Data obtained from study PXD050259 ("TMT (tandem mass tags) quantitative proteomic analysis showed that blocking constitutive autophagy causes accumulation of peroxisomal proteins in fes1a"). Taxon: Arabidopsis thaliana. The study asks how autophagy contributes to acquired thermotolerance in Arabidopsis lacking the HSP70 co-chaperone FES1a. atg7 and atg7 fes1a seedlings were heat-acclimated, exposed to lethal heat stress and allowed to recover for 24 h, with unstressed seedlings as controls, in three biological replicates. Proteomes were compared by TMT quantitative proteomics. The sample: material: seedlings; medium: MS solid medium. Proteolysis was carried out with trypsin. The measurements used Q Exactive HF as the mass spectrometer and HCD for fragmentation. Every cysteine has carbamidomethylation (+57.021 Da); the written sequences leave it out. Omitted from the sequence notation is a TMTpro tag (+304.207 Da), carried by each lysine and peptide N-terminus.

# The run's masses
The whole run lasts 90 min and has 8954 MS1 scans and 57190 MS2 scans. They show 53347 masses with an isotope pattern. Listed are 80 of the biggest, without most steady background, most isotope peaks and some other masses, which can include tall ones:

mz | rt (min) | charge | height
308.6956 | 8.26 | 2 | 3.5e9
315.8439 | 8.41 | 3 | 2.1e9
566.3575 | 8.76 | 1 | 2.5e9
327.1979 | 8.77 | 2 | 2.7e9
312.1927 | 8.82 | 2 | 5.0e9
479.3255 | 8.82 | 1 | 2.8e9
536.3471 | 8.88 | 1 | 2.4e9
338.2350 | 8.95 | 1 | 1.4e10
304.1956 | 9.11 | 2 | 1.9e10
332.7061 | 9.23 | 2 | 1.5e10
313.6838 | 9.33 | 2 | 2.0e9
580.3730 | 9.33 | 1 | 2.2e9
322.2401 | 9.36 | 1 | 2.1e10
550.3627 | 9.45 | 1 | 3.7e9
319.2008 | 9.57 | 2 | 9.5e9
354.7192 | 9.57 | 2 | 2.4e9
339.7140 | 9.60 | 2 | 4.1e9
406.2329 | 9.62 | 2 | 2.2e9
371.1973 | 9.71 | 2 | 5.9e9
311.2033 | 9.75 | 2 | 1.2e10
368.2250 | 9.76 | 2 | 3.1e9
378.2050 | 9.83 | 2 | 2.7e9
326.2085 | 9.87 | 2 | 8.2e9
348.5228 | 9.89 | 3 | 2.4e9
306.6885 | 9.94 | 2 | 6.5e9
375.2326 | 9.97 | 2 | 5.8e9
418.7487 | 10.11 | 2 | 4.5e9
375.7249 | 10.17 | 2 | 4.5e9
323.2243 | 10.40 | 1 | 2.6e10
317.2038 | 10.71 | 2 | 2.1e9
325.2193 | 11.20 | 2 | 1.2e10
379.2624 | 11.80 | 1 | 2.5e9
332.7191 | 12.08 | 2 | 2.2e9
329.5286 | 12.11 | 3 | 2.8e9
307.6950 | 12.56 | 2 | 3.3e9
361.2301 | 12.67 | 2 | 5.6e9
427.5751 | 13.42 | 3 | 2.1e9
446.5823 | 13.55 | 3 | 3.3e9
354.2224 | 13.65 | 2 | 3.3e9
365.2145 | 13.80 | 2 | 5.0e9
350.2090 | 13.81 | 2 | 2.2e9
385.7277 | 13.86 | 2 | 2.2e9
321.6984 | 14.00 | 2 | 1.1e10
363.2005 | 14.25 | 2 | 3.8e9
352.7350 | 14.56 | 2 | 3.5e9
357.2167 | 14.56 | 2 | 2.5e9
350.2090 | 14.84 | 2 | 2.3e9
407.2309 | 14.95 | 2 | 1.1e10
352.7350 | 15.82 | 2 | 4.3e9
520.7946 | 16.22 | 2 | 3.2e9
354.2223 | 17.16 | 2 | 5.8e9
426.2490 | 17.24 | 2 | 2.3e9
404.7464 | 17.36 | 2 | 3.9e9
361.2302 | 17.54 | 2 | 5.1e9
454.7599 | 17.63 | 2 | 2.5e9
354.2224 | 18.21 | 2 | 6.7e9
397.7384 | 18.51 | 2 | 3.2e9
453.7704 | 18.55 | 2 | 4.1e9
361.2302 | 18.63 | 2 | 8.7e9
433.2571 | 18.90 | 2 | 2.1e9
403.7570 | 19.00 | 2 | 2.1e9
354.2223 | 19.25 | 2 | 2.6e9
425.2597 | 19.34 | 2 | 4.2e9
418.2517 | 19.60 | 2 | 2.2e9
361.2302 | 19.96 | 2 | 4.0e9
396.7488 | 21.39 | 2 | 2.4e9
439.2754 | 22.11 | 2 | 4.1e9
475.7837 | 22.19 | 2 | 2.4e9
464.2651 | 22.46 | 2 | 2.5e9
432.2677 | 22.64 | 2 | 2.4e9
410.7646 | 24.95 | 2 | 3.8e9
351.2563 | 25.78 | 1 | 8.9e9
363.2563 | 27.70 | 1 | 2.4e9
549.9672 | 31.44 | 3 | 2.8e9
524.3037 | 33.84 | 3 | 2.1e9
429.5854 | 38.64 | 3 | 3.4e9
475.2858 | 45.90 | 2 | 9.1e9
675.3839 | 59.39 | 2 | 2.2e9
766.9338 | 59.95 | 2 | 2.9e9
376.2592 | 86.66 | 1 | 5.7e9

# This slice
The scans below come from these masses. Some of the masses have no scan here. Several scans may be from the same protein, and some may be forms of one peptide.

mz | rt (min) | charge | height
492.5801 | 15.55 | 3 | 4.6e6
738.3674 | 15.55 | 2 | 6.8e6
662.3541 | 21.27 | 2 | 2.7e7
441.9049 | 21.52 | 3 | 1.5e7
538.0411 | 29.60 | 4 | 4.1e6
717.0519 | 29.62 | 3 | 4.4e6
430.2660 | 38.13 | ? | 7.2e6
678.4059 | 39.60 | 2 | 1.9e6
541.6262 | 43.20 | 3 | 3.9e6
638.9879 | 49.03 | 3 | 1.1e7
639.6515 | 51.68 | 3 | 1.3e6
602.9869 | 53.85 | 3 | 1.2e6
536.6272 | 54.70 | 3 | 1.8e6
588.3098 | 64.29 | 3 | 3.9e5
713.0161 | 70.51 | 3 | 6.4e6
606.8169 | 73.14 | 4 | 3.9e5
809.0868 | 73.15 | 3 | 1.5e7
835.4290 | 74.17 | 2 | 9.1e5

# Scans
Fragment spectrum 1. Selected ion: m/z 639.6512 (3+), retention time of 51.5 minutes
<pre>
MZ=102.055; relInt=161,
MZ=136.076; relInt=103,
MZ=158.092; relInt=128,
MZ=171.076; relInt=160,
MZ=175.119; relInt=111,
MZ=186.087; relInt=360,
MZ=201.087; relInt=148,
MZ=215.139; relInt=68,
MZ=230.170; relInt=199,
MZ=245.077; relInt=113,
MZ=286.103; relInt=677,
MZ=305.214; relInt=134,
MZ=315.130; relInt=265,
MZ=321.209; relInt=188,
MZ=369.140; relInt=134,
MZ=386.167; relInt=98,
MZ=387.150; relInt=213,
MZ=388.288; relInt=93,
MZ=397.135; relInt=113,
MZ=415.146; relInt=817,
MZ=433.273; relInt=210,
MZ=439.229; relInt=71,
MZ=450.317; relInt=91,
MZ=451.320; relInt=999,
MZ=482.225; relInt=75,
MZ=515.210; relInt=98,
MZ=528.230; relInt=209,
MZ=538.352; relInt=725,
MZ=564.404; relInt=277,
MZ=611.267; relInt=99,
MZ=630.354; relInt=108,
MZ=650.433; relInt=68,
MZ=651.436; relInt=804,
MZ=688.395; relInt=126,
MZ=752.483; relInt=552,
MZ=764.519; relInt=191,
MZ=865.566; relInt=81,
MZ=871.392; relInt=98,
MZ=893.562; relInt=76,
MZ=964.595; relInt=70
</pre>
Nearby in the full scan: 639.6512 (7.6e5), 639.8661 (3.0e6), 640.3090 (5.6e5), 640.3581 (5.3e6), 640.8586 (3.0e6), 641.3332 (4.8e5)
Best hit: QPSAIEN(+0.98)GPYDYTR via the M+1 peak [weak]
Peaks accounted for: 175.119 -> y1, 439.229 -> y3, 871.392 -> y7, 433.273 -> b1, 688.395 -> b4, 158.092 -> y1-17, 102.055 -> immonium E, 136.076 -> immonium Y, 305.214 -> whole tag

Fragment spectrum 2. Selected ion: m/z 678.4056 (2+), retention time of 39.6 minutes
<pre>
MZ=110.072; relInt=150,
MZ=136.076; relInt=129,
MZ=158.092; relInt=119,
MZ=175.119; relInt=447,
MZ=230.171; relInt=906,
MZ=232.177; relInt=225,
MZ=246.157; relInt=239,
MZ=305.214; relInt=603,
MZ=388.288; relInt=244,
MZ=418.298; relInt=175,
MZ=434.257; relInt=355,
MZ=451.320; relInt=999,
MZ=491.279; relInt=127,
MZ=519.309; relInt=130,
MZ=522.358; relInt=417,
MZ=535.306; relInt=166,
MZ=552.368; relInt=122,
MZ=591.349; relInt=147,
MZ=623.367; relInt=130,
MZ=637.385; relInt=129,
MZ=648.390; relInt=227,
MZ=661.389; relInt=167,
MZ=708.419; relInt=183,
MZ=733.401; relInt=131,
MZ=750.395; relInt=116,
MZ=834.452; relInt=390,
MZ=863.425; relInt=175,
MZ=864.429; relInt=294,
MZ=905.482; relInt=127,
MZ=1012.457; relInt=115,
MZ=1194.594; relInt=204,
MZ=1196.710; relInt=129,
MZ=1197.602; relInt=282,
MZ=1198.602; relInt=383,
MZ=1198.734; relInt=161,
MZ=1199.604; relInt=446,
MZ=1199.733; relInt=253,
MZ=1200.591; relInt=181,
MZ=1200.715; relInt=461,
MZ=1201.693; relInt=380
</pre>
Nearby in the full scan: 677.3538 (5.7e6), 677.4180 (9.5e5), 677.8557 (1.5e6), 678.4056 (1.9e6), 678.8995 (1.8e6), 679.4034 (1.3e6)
Best hit: ETIADAK [very strong]
Peaks accounted for: 451.320 -> y1, 522.358 -> y2, 637.385 -> y3, 708.419 -> y4, 434.257 -> b1, 535.306 -> b2, 648.390 -> b3, 834.452 -> b5, 905.482 -> b6, 305.214 -> whole tag

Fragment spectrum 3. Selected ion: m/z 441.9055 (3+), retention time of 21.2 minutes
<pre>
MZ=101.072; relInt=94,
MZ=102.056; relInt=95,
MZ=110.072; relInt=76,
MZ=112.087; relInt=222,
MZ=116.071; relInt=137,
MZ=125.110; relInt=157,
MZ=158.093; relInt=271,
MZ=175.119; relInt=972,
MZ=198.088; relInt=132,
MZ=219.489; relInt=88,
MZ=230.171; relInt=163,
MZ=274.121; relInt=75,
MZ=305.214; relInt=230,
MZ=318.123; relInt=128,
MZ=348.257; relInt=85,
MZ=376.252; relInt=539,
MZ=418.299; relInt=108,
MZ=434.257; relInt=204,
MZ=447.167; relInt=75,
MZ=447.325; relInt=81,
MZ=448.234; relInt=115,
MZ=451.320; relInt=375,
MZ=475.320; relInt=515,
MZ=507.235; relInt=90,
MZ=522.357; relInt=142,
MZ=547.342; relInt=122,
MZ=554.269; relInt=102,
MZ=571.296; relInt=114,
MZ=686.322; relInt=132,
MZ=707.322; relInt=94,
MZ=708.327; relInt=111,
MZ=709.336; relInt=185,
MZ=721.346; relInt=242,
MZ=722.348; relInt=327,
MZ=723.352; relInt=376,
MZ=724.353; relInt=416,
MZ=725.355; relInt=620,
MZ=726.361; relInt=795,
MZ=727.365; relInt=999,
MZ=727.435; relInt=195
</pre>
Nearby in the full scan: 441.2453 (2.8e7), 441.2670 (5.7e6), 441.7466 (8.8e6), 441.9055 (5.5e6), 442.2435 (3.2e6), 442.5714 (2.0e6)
Best hit: AVVDQGM(+15.99)QR [strong]
Peaks accounted for: 175.119 -> y1, 507.235 -> y4, 376.252 -> b1, 475.320 -> b2, 158.093 -> y1-17, 571.296 -> y5-64, 686.322 -> y6-64, 348.257 -> a1, 447.325 -> a2, 101.072 -> immonium Q, 112.087 -> immonium R-17, 305.214 -> whole tag

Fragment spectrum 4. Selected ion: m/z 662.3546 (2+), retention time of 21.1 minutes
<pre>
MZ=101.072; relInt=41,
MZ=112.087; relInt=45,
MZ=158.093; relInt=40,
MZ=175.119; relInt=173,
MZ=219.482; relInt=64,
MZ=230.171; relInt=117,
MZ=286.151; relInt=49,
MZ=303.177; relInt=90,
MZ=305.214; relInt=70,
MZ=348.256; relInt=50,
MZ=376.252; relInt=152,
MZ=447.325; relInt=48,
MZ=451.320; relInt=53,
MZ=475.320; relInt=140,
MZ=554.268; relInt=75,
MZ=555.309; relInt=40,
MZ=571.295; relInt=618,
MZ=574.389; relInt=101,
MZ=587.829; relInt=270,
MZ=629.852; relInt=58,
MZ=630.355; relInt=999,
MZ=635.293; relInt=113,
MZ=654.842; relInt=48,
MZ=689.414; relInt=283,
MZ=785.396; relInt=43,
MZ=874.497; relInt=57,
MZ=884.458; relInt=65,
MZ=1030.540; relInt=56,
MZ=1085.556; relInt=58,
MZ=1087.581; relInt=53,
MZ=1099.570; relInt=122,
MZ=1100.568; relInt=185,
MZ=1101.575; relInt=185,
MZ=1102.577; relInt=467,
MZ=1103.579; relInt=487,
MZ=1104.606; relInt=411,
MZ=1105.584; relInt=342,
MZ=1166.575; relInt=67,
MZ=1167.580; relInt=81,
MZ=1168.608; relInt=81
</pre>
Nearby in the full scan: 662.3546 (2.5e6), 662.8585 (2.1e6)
The same neutral mass as scan 3, at another charge and at about the same time. Recurring here: that scan's b1, b2 and y1.
Best hit: AVVDQGM(+15.99)QR [very strong]
Peaks accounted for: 175.119 -> y1, 303.177 -> y2, 635.293 -> y5, 376.252 -> b1, 475.320 -> b2, 574.389 -> b3, 689.414 -> b4, 874.497 -> b6, 158.093 -> y1-17, 286.151 -> y2-17, 571.295 -> y5-64, 785.396 -> y7-64, 884.458 -> y8-64, 348.256 -> a1, 447.325 -> a2, 630.355 -> p-64(2+), 101.072 -> immonium Q, 112.087 -> immonium R-17, 305.214 -> whole tag

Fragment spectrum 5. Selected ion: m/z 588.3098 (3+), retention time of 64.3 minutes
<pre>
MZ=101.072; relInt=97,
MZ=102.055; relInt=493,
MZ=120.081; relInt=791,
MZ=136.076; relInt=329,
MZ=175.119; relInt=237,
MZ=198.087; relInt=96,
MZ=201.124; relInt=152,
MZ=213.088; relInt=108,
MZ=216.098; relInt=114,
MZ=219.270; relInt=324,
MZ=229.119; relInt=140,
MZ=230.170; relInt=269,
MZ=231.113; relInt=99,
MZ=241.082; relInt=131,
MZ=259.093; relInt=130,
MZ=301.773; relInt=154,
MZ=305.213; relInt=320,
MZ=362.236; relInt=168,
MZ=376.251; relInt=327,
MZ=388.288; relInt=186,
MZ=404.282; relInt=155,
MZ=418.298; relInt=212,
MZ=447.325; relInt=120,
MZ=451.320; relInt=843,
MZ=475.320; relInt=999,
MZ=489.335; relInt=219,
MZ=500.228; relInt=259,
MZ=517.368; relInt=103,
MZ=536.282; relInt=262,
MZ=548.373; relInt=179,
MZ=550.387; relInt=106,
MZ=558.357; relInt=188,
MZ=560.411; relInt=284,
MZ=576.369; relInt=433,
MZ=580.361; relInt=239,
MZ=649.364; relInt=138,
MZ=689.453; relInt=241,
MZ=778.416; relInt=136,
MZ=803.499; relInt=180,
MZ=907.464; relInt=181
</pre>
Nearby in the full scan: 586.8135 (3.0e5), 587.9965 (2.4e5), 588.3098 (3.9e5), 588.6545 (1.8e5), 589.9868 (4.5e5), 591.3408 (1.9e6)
Best hit: ACIEEFEEK [very strong]
Peaks accounted for: 451.320 -> y1, 580.361 -> y2, 376.251 -> b1, 536.282 -> b2, 649.364 -> b3, 102.055 -> immonium E, 120.081 -> immonium F, 305.213 -> whole tag

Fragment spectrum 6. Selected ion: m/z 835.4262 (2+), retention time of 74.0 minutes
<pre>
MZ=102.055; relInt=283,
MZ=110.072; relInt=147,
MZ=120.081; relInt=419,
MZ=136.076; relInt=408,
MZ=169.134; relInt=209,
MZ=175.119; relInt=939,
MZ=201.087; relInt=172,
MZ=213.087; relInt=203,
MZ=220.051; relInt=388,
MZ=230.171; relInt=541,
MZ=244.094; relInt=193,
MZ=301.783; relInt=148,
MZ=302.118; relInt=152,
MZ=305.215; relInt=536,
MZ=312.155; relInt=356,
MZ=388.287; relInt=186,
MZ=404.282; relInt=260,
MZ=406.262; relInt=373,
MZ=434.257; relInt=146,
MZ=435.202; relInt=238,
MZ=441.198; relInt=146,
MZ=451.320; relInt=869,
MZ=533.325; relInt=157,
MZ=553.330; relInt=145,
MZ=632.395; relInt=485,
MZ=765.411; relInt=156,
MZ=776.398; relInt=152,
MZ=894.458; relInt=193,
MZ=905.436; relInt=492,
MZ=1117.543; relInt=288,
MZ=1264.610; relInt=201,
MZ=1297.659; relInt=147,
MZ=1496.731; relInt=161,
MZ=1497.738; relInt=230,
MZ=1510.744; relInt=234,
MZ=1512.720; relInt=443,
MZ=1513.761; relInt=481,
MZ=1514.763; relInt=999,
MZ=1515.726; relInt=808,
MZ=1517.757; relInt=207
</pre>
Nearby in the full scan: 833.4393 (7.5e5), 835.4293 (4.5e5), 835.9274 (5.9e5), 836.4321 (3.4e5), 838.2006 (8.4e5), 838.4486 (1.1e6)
Best hit: TFPDEVIEMER [very strong]
Peaks accounted for: 175.119 -> y1, 435.202 -> y3, 776.398 -> y6, 905.436 -> y7, 406.262 -> b1, 553.330 -> b2, 765.411 -> b4, 894.458 -> b5, 441.198 -> int. PDEV, 102.055 -> immonium E, 120.081 -> immonium F, 305.215 -> whole tag

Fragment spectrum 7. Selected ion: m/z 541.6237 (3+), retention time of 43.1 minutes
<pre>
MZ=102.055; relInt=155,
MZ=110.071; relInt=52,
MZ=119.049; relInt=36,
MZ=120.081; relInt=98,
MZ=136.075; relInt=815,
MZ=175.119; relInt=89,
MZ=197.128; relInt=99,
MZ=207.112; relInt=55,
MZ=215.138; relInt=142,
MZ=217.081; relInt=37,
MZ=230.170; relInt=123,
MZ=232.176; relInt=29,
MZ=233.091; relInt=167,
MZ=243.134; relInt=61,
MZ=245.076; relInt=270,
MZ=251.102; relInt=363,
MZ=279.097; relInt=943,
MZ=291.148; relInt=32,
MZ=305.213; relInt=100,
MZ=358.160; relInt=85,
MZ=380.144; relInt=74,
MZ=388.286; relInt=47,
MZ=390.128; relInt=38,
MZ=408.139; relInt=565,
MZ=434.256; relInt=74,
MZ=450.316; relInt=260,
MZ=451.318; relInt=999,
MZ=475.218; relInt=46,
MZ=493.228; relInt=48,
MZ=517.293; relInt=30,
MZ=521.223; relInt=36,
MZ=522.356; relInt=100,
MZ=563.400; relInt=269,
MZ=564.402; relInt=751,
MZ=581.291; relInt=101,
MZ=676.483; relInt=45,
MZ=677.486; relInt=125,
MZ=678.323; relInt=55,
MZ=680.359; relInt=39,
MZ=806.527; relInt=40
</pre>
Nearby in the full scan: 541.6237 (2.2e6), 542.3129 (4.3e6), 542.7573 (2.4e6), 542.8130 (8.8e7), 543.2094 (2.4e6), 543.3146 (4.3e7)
Best hit: EM(+15.99)VEEYAK [very strong]
Peaks accounted for: 451.318 -> y1, 522.356 -> y2, 434.256 -> b1, 581.291 -> b2, 680.359 -> b3, 517.293 -> b2-64, 358.160 -> int. VEE, 521.223 -> int. VEEY, 102.055 -> immonium E, 136.075 -> immonium Y, 305.213 -> whole tag

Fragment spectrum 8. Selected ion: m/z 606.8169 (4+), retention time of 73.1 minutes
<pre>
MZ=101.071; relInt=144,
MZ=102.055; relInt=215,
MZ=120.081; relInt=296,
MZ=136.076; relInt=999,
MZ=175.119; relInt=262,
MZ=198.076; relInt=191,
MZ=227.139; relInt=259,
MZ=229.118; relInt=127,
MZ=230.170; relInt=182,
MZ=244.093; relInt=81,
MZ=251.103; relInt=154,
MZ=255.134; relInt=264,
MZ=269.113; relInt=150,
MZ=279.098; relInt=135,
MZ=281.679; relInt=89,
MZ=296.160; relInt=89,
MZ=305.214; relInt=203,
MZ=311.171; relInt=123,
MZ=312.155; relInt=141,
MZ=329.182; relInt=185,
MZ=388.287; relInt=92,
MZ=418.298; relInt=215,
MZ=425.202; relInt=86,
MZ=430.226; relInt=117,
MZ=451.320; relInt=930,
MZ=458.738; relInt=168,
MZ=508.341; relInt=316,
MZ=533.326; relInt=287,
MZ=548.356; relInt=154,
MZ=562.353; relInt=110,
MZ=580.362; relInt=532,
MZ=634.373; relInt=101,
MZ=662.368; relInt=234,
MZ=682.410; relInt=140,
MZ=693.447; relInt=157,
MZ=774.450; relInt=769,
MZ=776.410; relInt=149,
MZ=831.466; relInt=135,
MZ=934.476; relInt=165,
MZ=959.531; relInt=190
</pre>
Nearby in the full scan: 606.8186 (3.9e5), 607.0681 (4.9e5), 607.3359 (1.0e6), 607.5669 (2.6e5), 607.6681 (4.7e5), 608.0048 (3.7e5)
Best hit: LDENTGYIDYDQLEK [very strong]
Peaks accounted for: 451.320 -> y1, 580.362 -> y2, 693.447 -> y3, 418.298 -> b1, 533.326 -> b2, 662.368 -> b3, 776.410 -> b4, 934.476 -> b6, 562.353 -> y2-18, 281.679 -> y2-18(2+), 634.373 -> a3, 229.118 -> int. ID, 244.093 -> int. EN, 251.103 -> int. DY-28, 279.098 -> int. DY, 101.071 -> immonium Q, 102.055 -> immonium E, 136.076 -> immonium Y, 305.214 -> whole tag

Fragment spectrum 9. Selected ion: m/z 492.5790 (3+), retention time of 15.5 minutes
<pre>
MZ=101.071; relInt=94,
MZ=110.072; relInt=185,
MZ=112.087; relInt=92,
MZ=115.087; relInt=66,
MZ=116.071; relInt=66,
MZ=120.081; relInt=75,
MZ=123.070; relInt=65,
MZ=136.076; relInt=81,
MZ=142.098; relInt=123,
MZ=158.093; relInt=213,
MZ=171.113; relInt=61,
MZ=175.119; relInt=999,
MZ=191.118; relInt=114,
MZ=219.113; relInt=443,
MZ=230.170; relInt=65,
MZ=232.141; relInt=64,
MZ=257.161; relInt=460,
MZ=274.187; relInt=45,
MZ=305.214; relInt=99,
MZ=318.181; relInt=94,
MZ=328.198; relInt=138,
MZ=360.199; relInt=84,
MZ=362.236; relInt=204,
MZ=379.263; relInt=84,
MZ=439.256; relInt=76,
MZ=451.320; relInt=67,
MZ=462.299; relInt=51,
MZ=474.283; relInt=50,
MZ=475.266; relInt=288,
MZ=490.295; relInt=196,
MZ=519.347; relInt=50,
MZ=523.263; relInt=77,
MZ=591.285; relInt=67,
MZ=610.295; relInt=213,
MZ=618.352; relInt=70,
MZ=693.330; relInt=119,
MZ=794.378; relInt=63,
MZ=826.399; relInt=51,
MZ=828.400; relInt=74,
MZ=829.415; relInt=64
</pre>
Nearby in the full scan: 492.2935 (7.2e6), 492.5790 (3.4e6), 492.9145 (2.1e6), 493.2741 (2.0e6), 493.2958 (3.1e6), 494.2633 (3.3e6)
Best hit: GQQTM(+15.99)SYQGR [very strong]
Peaks accounted for: 175.119 -> y1, 232.141 -> y2, 360.199 -> y3, 523.263 -> y4, 610.295 -> y5, 362.236 -> b1, 490.295 -> b2, 618.352 -> b3, 158.093 -> y1-17, 693.330 -> y6-64, 794.378 -> y7-64, 462.299 -> a2, 101.071 -> immonium Q, 112.087 -> immonium R-17, 136.076 -> immonium Y, 305.214 -> whole tag

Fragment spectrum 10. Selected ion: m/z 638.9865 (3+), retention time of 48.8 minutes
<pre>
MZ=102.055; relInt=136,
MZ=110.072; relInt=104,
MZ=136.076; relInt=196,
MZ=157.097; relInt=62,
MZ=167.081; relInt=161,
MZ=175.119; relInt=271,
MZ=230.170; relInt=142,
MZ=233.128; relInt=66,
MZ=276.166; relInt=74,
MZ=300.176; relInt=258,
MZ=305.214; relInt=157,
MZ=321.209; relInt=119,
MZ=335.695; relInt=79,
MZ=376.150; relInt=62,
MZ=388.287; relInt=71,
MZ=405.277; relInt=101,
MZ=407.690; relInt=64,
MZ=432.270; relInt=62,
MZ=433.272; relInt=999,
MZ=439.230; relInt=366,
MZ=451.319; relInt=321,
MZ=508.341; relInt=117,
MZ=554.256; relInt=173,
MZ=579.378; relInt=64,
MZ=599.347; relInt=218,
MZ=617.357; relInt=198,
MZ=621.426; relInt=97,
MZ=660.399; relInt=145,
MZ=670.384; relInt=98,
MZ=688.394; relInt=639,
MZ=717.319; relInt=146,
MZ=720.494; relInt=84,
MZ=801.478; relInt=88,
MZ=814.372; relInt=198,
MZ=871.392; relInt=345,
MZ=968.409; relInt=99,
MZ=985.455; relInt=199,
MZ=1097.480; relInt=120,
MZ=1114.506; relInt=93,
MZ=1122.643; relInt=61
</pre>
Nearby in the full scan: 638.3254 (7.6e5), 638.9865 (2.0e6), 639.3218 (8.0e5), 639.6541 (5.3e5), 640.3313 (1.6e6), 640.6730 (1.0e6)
Best hit: QPSAIENGPYDYTR [very strong]
Peaks accounted for: 175.119 -> y1, 276.166 -> y2, 439.230 -> y3, 554.256 -> y4, 717.319 -> y5, 814.372 -> y6, 407.690 -> y6(2+), 871.392 -> y7, 433.272 -> b1, 617.357 -> b3, 688.394 -> b4, 801.478 -> b5, 968.409 -> y8-17, 599.347 -> b3-18, 670.384 -> b4-18, 405.277 -> a1, 660.399 -> a4, 376.150 -> int. PYD, 102.055 -> immonium E, 136.076 -> immonium Y, 305.214 -> whole tag

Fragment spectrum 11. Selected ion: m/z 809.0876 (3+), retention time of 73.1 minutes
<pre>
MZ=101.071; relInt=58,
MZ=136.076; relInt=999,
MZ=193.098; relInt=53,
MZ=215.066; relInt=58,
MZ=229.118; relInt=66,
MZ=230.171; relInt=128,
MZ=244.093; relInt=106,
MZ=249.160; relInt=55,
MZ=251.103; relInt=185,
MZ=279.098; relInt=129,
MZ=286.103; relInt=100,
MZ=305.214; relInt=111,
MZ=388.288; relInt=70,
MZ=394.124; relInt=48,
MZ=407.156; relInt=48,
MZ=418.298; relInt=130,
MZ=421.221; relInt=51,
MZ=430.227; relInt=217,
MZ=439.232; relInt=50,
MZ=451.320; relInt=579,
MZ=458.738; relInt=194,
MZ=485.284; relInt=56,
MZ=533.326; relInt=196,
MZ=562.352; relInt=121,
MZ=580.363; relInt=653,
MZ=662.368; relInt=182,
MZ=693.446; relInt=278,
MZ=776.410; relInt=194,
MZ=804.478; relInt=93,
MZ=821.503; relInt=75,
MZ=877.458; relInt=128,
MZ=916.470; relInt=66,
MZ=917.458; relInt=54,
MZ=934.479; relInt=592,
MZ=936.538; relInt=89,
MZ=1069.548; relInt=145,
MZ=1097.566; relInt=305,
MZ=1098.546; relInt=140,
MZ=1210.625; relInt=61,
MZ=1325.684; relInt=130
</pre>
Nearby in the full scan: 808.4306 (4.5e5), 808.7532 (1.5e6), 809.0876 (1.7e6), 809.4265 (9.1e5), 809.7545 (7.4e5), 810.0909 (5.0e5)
Best hit: LDENTGYIDYDQLEK via the M+1 peak [very strong]
Peaks accounted for: 451.320 -> y1, 580.363 -> y2, 693.446 -> y3, 821.503 -> y4, 936.538 -> y5, 418.298 -> b1, 533.326 -> b2, 662.368 -> b3, 776.410 -> b4, 877.458 -> b5, 934.479 -> b6, 1210.625 -> b8, 562.352 -> y2-18, 804.478 -> y4-17, 916.470 -> b6-18, 917.458 -> b6-17, 229.118 -> int. ID, 244.093 -> int. EN, 251.103 -> int. DY-28, 279.098 -> int. DY, 394.124 -> int. DYD, 407.156 -> int. YDQ, 101.071 -> immonium Q, 136.076 -> immonium Y, 305.214 -> whole tag

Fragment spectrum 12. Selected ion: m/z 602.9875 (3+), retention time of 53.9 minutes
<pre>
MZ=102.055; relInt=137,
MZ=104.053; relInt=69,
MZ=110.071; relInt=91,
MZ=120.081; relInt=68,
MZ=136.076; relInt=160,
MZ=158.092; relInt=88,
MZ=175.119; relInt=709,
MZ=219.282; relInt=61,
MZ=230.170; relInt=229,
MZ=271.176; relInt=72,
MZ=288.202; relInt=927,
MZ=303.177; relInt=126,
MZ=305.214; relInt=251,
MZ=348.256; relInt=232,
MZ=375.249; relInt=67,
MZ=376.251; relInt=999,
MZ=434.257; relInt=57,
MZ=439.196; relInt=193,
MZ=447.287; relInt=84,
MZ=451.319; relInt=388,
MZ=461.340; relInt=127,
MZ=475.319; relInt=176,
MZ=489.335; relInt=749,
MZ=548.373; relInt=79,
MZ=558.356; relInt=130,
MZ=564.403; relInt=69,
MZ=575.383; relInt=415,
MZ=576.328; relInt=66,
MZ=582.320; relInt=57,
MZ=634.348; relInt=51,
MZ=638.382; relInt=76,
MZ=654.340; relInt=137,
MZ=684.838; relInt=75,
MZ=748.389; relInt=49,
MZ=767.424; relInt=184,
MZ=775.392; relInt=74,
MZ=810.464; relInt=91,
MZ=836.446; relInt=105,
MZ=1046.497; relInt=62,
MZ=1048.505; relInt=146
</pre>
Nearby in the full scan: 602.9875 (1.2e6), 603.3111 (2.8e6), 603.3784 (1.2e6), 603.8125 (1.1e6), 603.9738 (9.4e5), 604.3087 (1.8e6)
Best hit: AAEQGSALATAVEER [weak]
Peaks accounted for: 175.119 -> y1, 775.392 -> y7, 376.251 -> b1, 447.287 -> b2, 576.328 -> b3, 158.092 -> y1-17, 348.256 -> a1, 102.055 -> immonium E, 305.214 -> whole tag

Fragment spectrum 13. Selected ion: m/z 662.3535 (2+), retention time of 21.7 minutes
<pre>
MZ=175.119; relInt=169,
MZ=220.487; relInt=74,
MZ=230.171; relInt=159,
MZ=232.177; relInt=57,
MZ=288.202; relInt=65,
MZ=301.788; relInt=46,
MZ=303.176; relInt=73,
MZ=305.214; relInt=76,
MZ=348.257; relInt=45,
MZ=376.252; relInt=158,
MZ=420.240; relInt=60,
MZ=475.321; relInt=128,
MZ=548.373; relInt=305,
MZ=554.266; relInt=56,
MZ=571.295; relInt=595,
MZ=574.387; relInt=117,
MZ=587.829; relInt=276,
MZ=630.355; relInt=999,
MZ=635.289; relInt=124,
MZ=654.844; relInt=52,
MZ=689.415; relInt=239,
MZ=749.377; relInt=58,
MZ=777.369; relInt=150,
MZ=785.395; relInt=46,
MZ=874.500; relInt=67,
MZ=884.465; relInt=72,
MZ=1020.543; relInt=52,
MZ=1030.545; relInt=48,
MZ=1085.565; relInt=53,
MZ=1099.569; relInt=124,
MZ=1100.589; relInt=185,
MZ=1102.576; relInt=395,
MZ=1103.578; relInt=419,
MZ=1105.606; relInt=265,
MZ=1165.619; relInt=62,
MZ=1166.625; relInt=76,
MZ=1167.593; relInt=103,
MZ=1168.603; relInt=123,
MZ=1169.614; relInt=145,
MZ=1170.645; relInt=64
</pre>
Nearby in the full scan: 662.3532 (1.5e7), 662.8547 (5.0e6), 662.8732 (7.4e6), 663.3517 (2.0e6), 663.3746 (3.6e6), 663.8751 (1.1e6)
Same precursor as scan 4. Shared peaks include scan 4's b1, b2, b3, b4, b6, y1, y2 and y5.
Best hit: AVVDQGM(+15.99)QR [very strong]
Peaks accounted for: 175.119 -> y1, 303.176 -> y2, 635.289 -> y5, 376.252 -> b1, 475.321 -> b2, 574.387 -> b3, 689.415 -> b4, 874.500 -> b6, 571.295 -> y5-64, 785.395 -> y7-64, 348.257 -> a1, 630.355 -> p-64(2+), 305.214 -> whole tag

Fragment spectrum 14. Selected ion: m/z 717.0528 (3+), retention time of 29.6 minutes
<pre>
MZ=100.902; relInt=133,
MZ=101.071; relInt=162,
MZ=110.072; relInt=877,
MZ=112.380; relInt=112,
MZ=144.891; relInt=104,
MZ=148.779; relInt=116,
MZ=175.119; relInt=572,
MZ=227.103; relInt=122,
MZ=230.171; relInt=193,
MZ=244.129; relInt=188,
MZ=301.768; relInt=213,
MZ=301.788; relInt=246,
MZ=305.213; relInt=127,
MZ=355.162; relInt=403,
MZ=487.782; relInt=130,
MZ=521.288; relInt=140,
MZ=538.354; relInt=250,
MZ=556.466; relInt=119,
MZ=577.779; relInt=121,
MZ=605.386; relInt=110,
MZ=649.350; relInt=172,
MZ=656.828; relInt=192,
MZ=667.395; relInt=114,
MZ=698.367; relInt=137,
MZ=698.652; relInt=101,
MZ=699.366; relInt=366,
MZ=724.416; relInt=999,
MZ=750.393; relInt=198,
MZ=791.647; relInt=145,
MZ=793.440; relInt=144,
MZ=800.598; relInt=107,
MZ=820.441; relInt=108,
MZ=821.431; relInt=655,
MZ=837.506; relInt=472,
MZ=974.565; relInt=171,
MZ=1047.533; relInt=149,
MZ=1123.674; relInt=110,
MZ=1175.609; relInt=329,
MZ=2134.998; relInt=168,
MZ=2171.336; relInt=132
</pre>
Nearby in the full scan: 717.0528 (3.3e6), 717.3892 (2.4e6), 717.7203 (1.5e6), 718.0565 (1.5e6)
Best hit: SEQTAPEQHIGESK [very strong]
Peaks accounted for: 538.354 -> y2, 667.395 -> y3, 724.416 -> y4, 837.506 -> y5, 974.565 -> y6, 487.782 -> y6(2+), 521.288 -> b2, 649.350 -> b3, 750.393 -> b4, 821.431 -> b5, 1047.533 -> b7, 1175.609 -> b8, 656.828 -> b9(2+), 793.440 -> a5, 227.103 -> int. PE, 355.162 -> int. PEQ, 101.071 -> immonium Q, 110.072 -> immonium H, 305.213 -> whole tag

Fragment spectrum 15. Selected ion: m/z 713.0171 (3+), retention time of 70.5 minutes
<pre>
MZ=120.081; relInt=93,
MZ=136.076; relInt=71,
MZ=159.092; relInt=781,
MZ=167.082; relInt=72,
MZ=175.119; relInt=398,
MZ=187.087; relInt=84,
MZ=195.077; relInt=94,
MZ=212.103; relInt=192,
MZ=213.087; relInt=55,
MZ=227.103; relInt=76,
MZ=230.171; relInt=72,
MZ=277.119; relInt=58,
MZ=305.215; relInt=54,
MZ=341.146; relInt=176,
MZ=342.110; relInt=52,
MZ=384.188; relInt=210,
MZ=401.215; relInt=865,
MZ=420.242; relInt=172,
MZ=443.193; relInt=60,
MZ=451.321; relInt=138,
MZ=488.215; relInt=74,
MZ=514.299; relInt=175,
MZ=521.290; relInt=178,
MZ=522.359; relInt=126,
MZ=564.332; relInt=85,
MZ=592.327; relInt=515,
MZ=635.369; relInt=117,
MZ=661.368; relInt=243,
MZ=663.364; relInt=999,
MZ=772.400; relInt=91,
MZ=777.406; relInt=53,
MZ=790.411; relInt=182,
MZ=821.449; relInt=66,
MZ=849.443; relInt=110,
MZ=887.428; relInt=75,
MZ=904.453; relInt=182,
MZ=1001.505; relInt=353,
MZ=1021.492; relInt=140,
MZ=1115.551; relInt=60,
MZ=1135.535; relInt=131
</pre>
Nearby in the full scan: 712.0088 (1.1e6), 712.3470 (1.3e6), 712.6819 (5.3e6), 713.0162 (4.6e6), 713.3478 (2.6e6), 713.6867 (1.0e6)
Best hit: DTAAWGDNPNEFIPER via the M+1 peak [very strong]
Peaks accounted for: 175.119 -> y1, 401.215 -> y3, 514.299 -> y4, 661.368 -> y5, 790.411 -> y6, 904.453 -> y7, 1001.505 -> y8, 1115.551 -> y9, 420.242 -> b1, 521.290 -> b2, 592.327 -> b3, 663.364 -> b4, 849.443 -> b5, 1021.492 -> b7, 1135.535 -> b8, 384.188 -> y3-17, 772.400 -> y6-18, 887.428 -> y7-17, 564.332 -> a3, 635.369 -> a4, 821.449 -> a5, 212.103 -> int. NP, 227.103 -> int. PE, 277.119 -> int. EF, 341.146 -> int. PNE, 488.215 -> int. PNEF, 120.081 -> immonium F, 159.092 -> immonium W, 305.215 -> whole tag

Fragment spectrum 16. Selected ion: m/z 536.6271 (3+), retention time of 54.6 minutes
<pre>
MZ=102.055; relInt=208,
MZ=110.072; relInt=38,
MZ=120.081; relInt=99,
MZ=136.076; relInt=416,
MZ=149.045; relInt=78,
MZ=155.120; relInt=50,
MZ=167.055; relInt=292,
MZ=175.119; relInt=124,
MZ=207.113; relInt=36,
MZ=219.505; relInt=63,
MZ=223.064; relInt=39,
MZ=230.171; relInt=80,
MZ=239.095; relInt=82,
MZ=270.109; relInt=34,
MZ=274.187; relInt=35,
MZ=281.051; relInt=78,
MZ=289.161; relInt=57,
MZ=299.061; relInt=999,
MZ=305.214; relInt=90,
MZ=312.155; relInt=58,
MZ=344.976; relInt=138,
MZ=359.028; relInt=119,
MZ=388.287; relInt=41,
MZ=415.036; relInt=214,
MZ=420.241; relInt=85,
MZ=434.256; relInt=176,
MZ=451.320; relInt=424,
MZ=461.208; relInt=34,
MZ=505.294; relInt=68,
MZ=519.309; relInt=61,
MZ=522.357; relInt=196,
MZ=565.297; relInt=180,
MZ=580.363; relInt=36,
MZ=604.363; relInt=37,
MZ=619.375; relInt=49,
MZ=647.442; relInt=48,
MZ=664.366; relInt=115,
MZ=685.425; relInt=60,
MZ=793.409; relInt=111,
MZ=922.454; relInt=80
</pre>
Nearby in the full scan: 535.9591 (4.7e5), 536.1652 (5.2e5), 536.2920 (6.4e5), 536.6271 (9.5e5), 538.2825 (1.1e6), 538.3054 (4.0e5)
Best hit: EMVEEYAK via the M+1 peak [very strong]
Peaks accounted for: 451.320 -> y1, 522.357 -> y2, 685.425 -> y3, 434.256 -> b1, 565.297 -> b2, 664.366 -> b3, 793.409 -> b4, 922.454 -> b5, 102.055 -> immonium E, 136.076 -> immonium Y, 305.214 -> whole tag

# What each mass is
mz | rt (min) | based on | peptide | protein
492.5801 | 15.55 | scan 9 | GQQTM(+15.99)SYQGR | CYP83B1
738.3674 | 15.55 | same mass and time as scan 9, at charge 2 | GQQTM(+15.99)SYQGR | CYP83B1
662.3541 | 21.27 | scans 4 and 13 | AVVDQGM(+15.99)QR | rps11
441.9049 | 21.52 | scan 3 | AVVDQGM(+15.99)QR | rps11
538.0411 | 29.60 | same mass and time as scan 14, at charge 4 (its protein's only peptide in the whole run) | SEQTAPEQHIGESK | Flocculation protein (DUF1296) (Q0WUY5) (rests on one peptide)
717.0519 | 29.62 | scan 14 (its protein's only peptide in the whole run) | SEQTAPEQHIGESK | Flocculation protein (DUF1296) (Q0WUY5) (rests on one peptide)
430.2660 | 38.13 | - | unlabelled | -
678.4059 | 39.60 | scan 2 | ETIADAK | CYP83B1
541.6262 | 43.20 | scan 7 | EM(+15.99)VEEYAK | SHM2
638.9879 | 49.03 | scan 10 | QPSAIENGPYDYTR | Cystathionine beta-lyase, chloroplastic (A0A7G2ETG4)
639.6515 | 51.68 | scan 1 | QPSAIEN(+0.98)GPYDYTR via the M+1 peak (uncertain) | Cystathionine beta-lyase, chloroplastic (A0A7G2ETG4), if the peptide is right
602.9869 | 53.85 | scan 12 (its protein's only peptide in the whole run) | AAEQGSALATAVEER (uncertain) | CBSCBSPB2, if the peptide is right (rests on one peptide)
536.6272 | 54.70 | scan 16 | EMVEEYAK via the M+1 peak | SHM2
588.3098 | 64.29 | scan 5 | ACIEEFEEK | Cystathionine beta-lyase, chloroplastic (A0A7G2ETG4)
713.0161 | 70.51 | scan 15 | DTAAWGDNPNEFIPER via the M+1 peak | CYP83B1
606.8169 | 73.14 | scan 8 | LDENTGYIDYDQLEK | SHM2
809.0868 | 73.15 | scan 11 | LDENTGYIDYDQLEK via the M+1 peak | SHM2
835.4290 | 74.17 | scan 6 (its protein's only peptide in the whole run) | TFPDEVIEMER | F13G24.110 (rests on one peptide)

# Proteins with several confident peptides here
- Scans 2, 9 and 15: 3 peptides of Cytochrome P450 83B1 (CYP83B1, O65782). These scans cover residues 102-111, 371-377 and 399-414 of its 499 residues.
- Scans 5 and 10: 2 peptides of Cystathionine beta-lyase, chloroplastic (AT9943_LOCUS13844, A0A7G2ETG4). These scans cover residues 1204-1212 and 1575-1588 of its 1923 residues. Scan 1 may belong here too.
- Scans 7, 8, 11 and 16: 2 peptides of Serine hydroxymethyltransferase 2, mitochondrial (SHM2, Q94C74). These scans cover residues 203-217 and 494-501 of its 517 residues.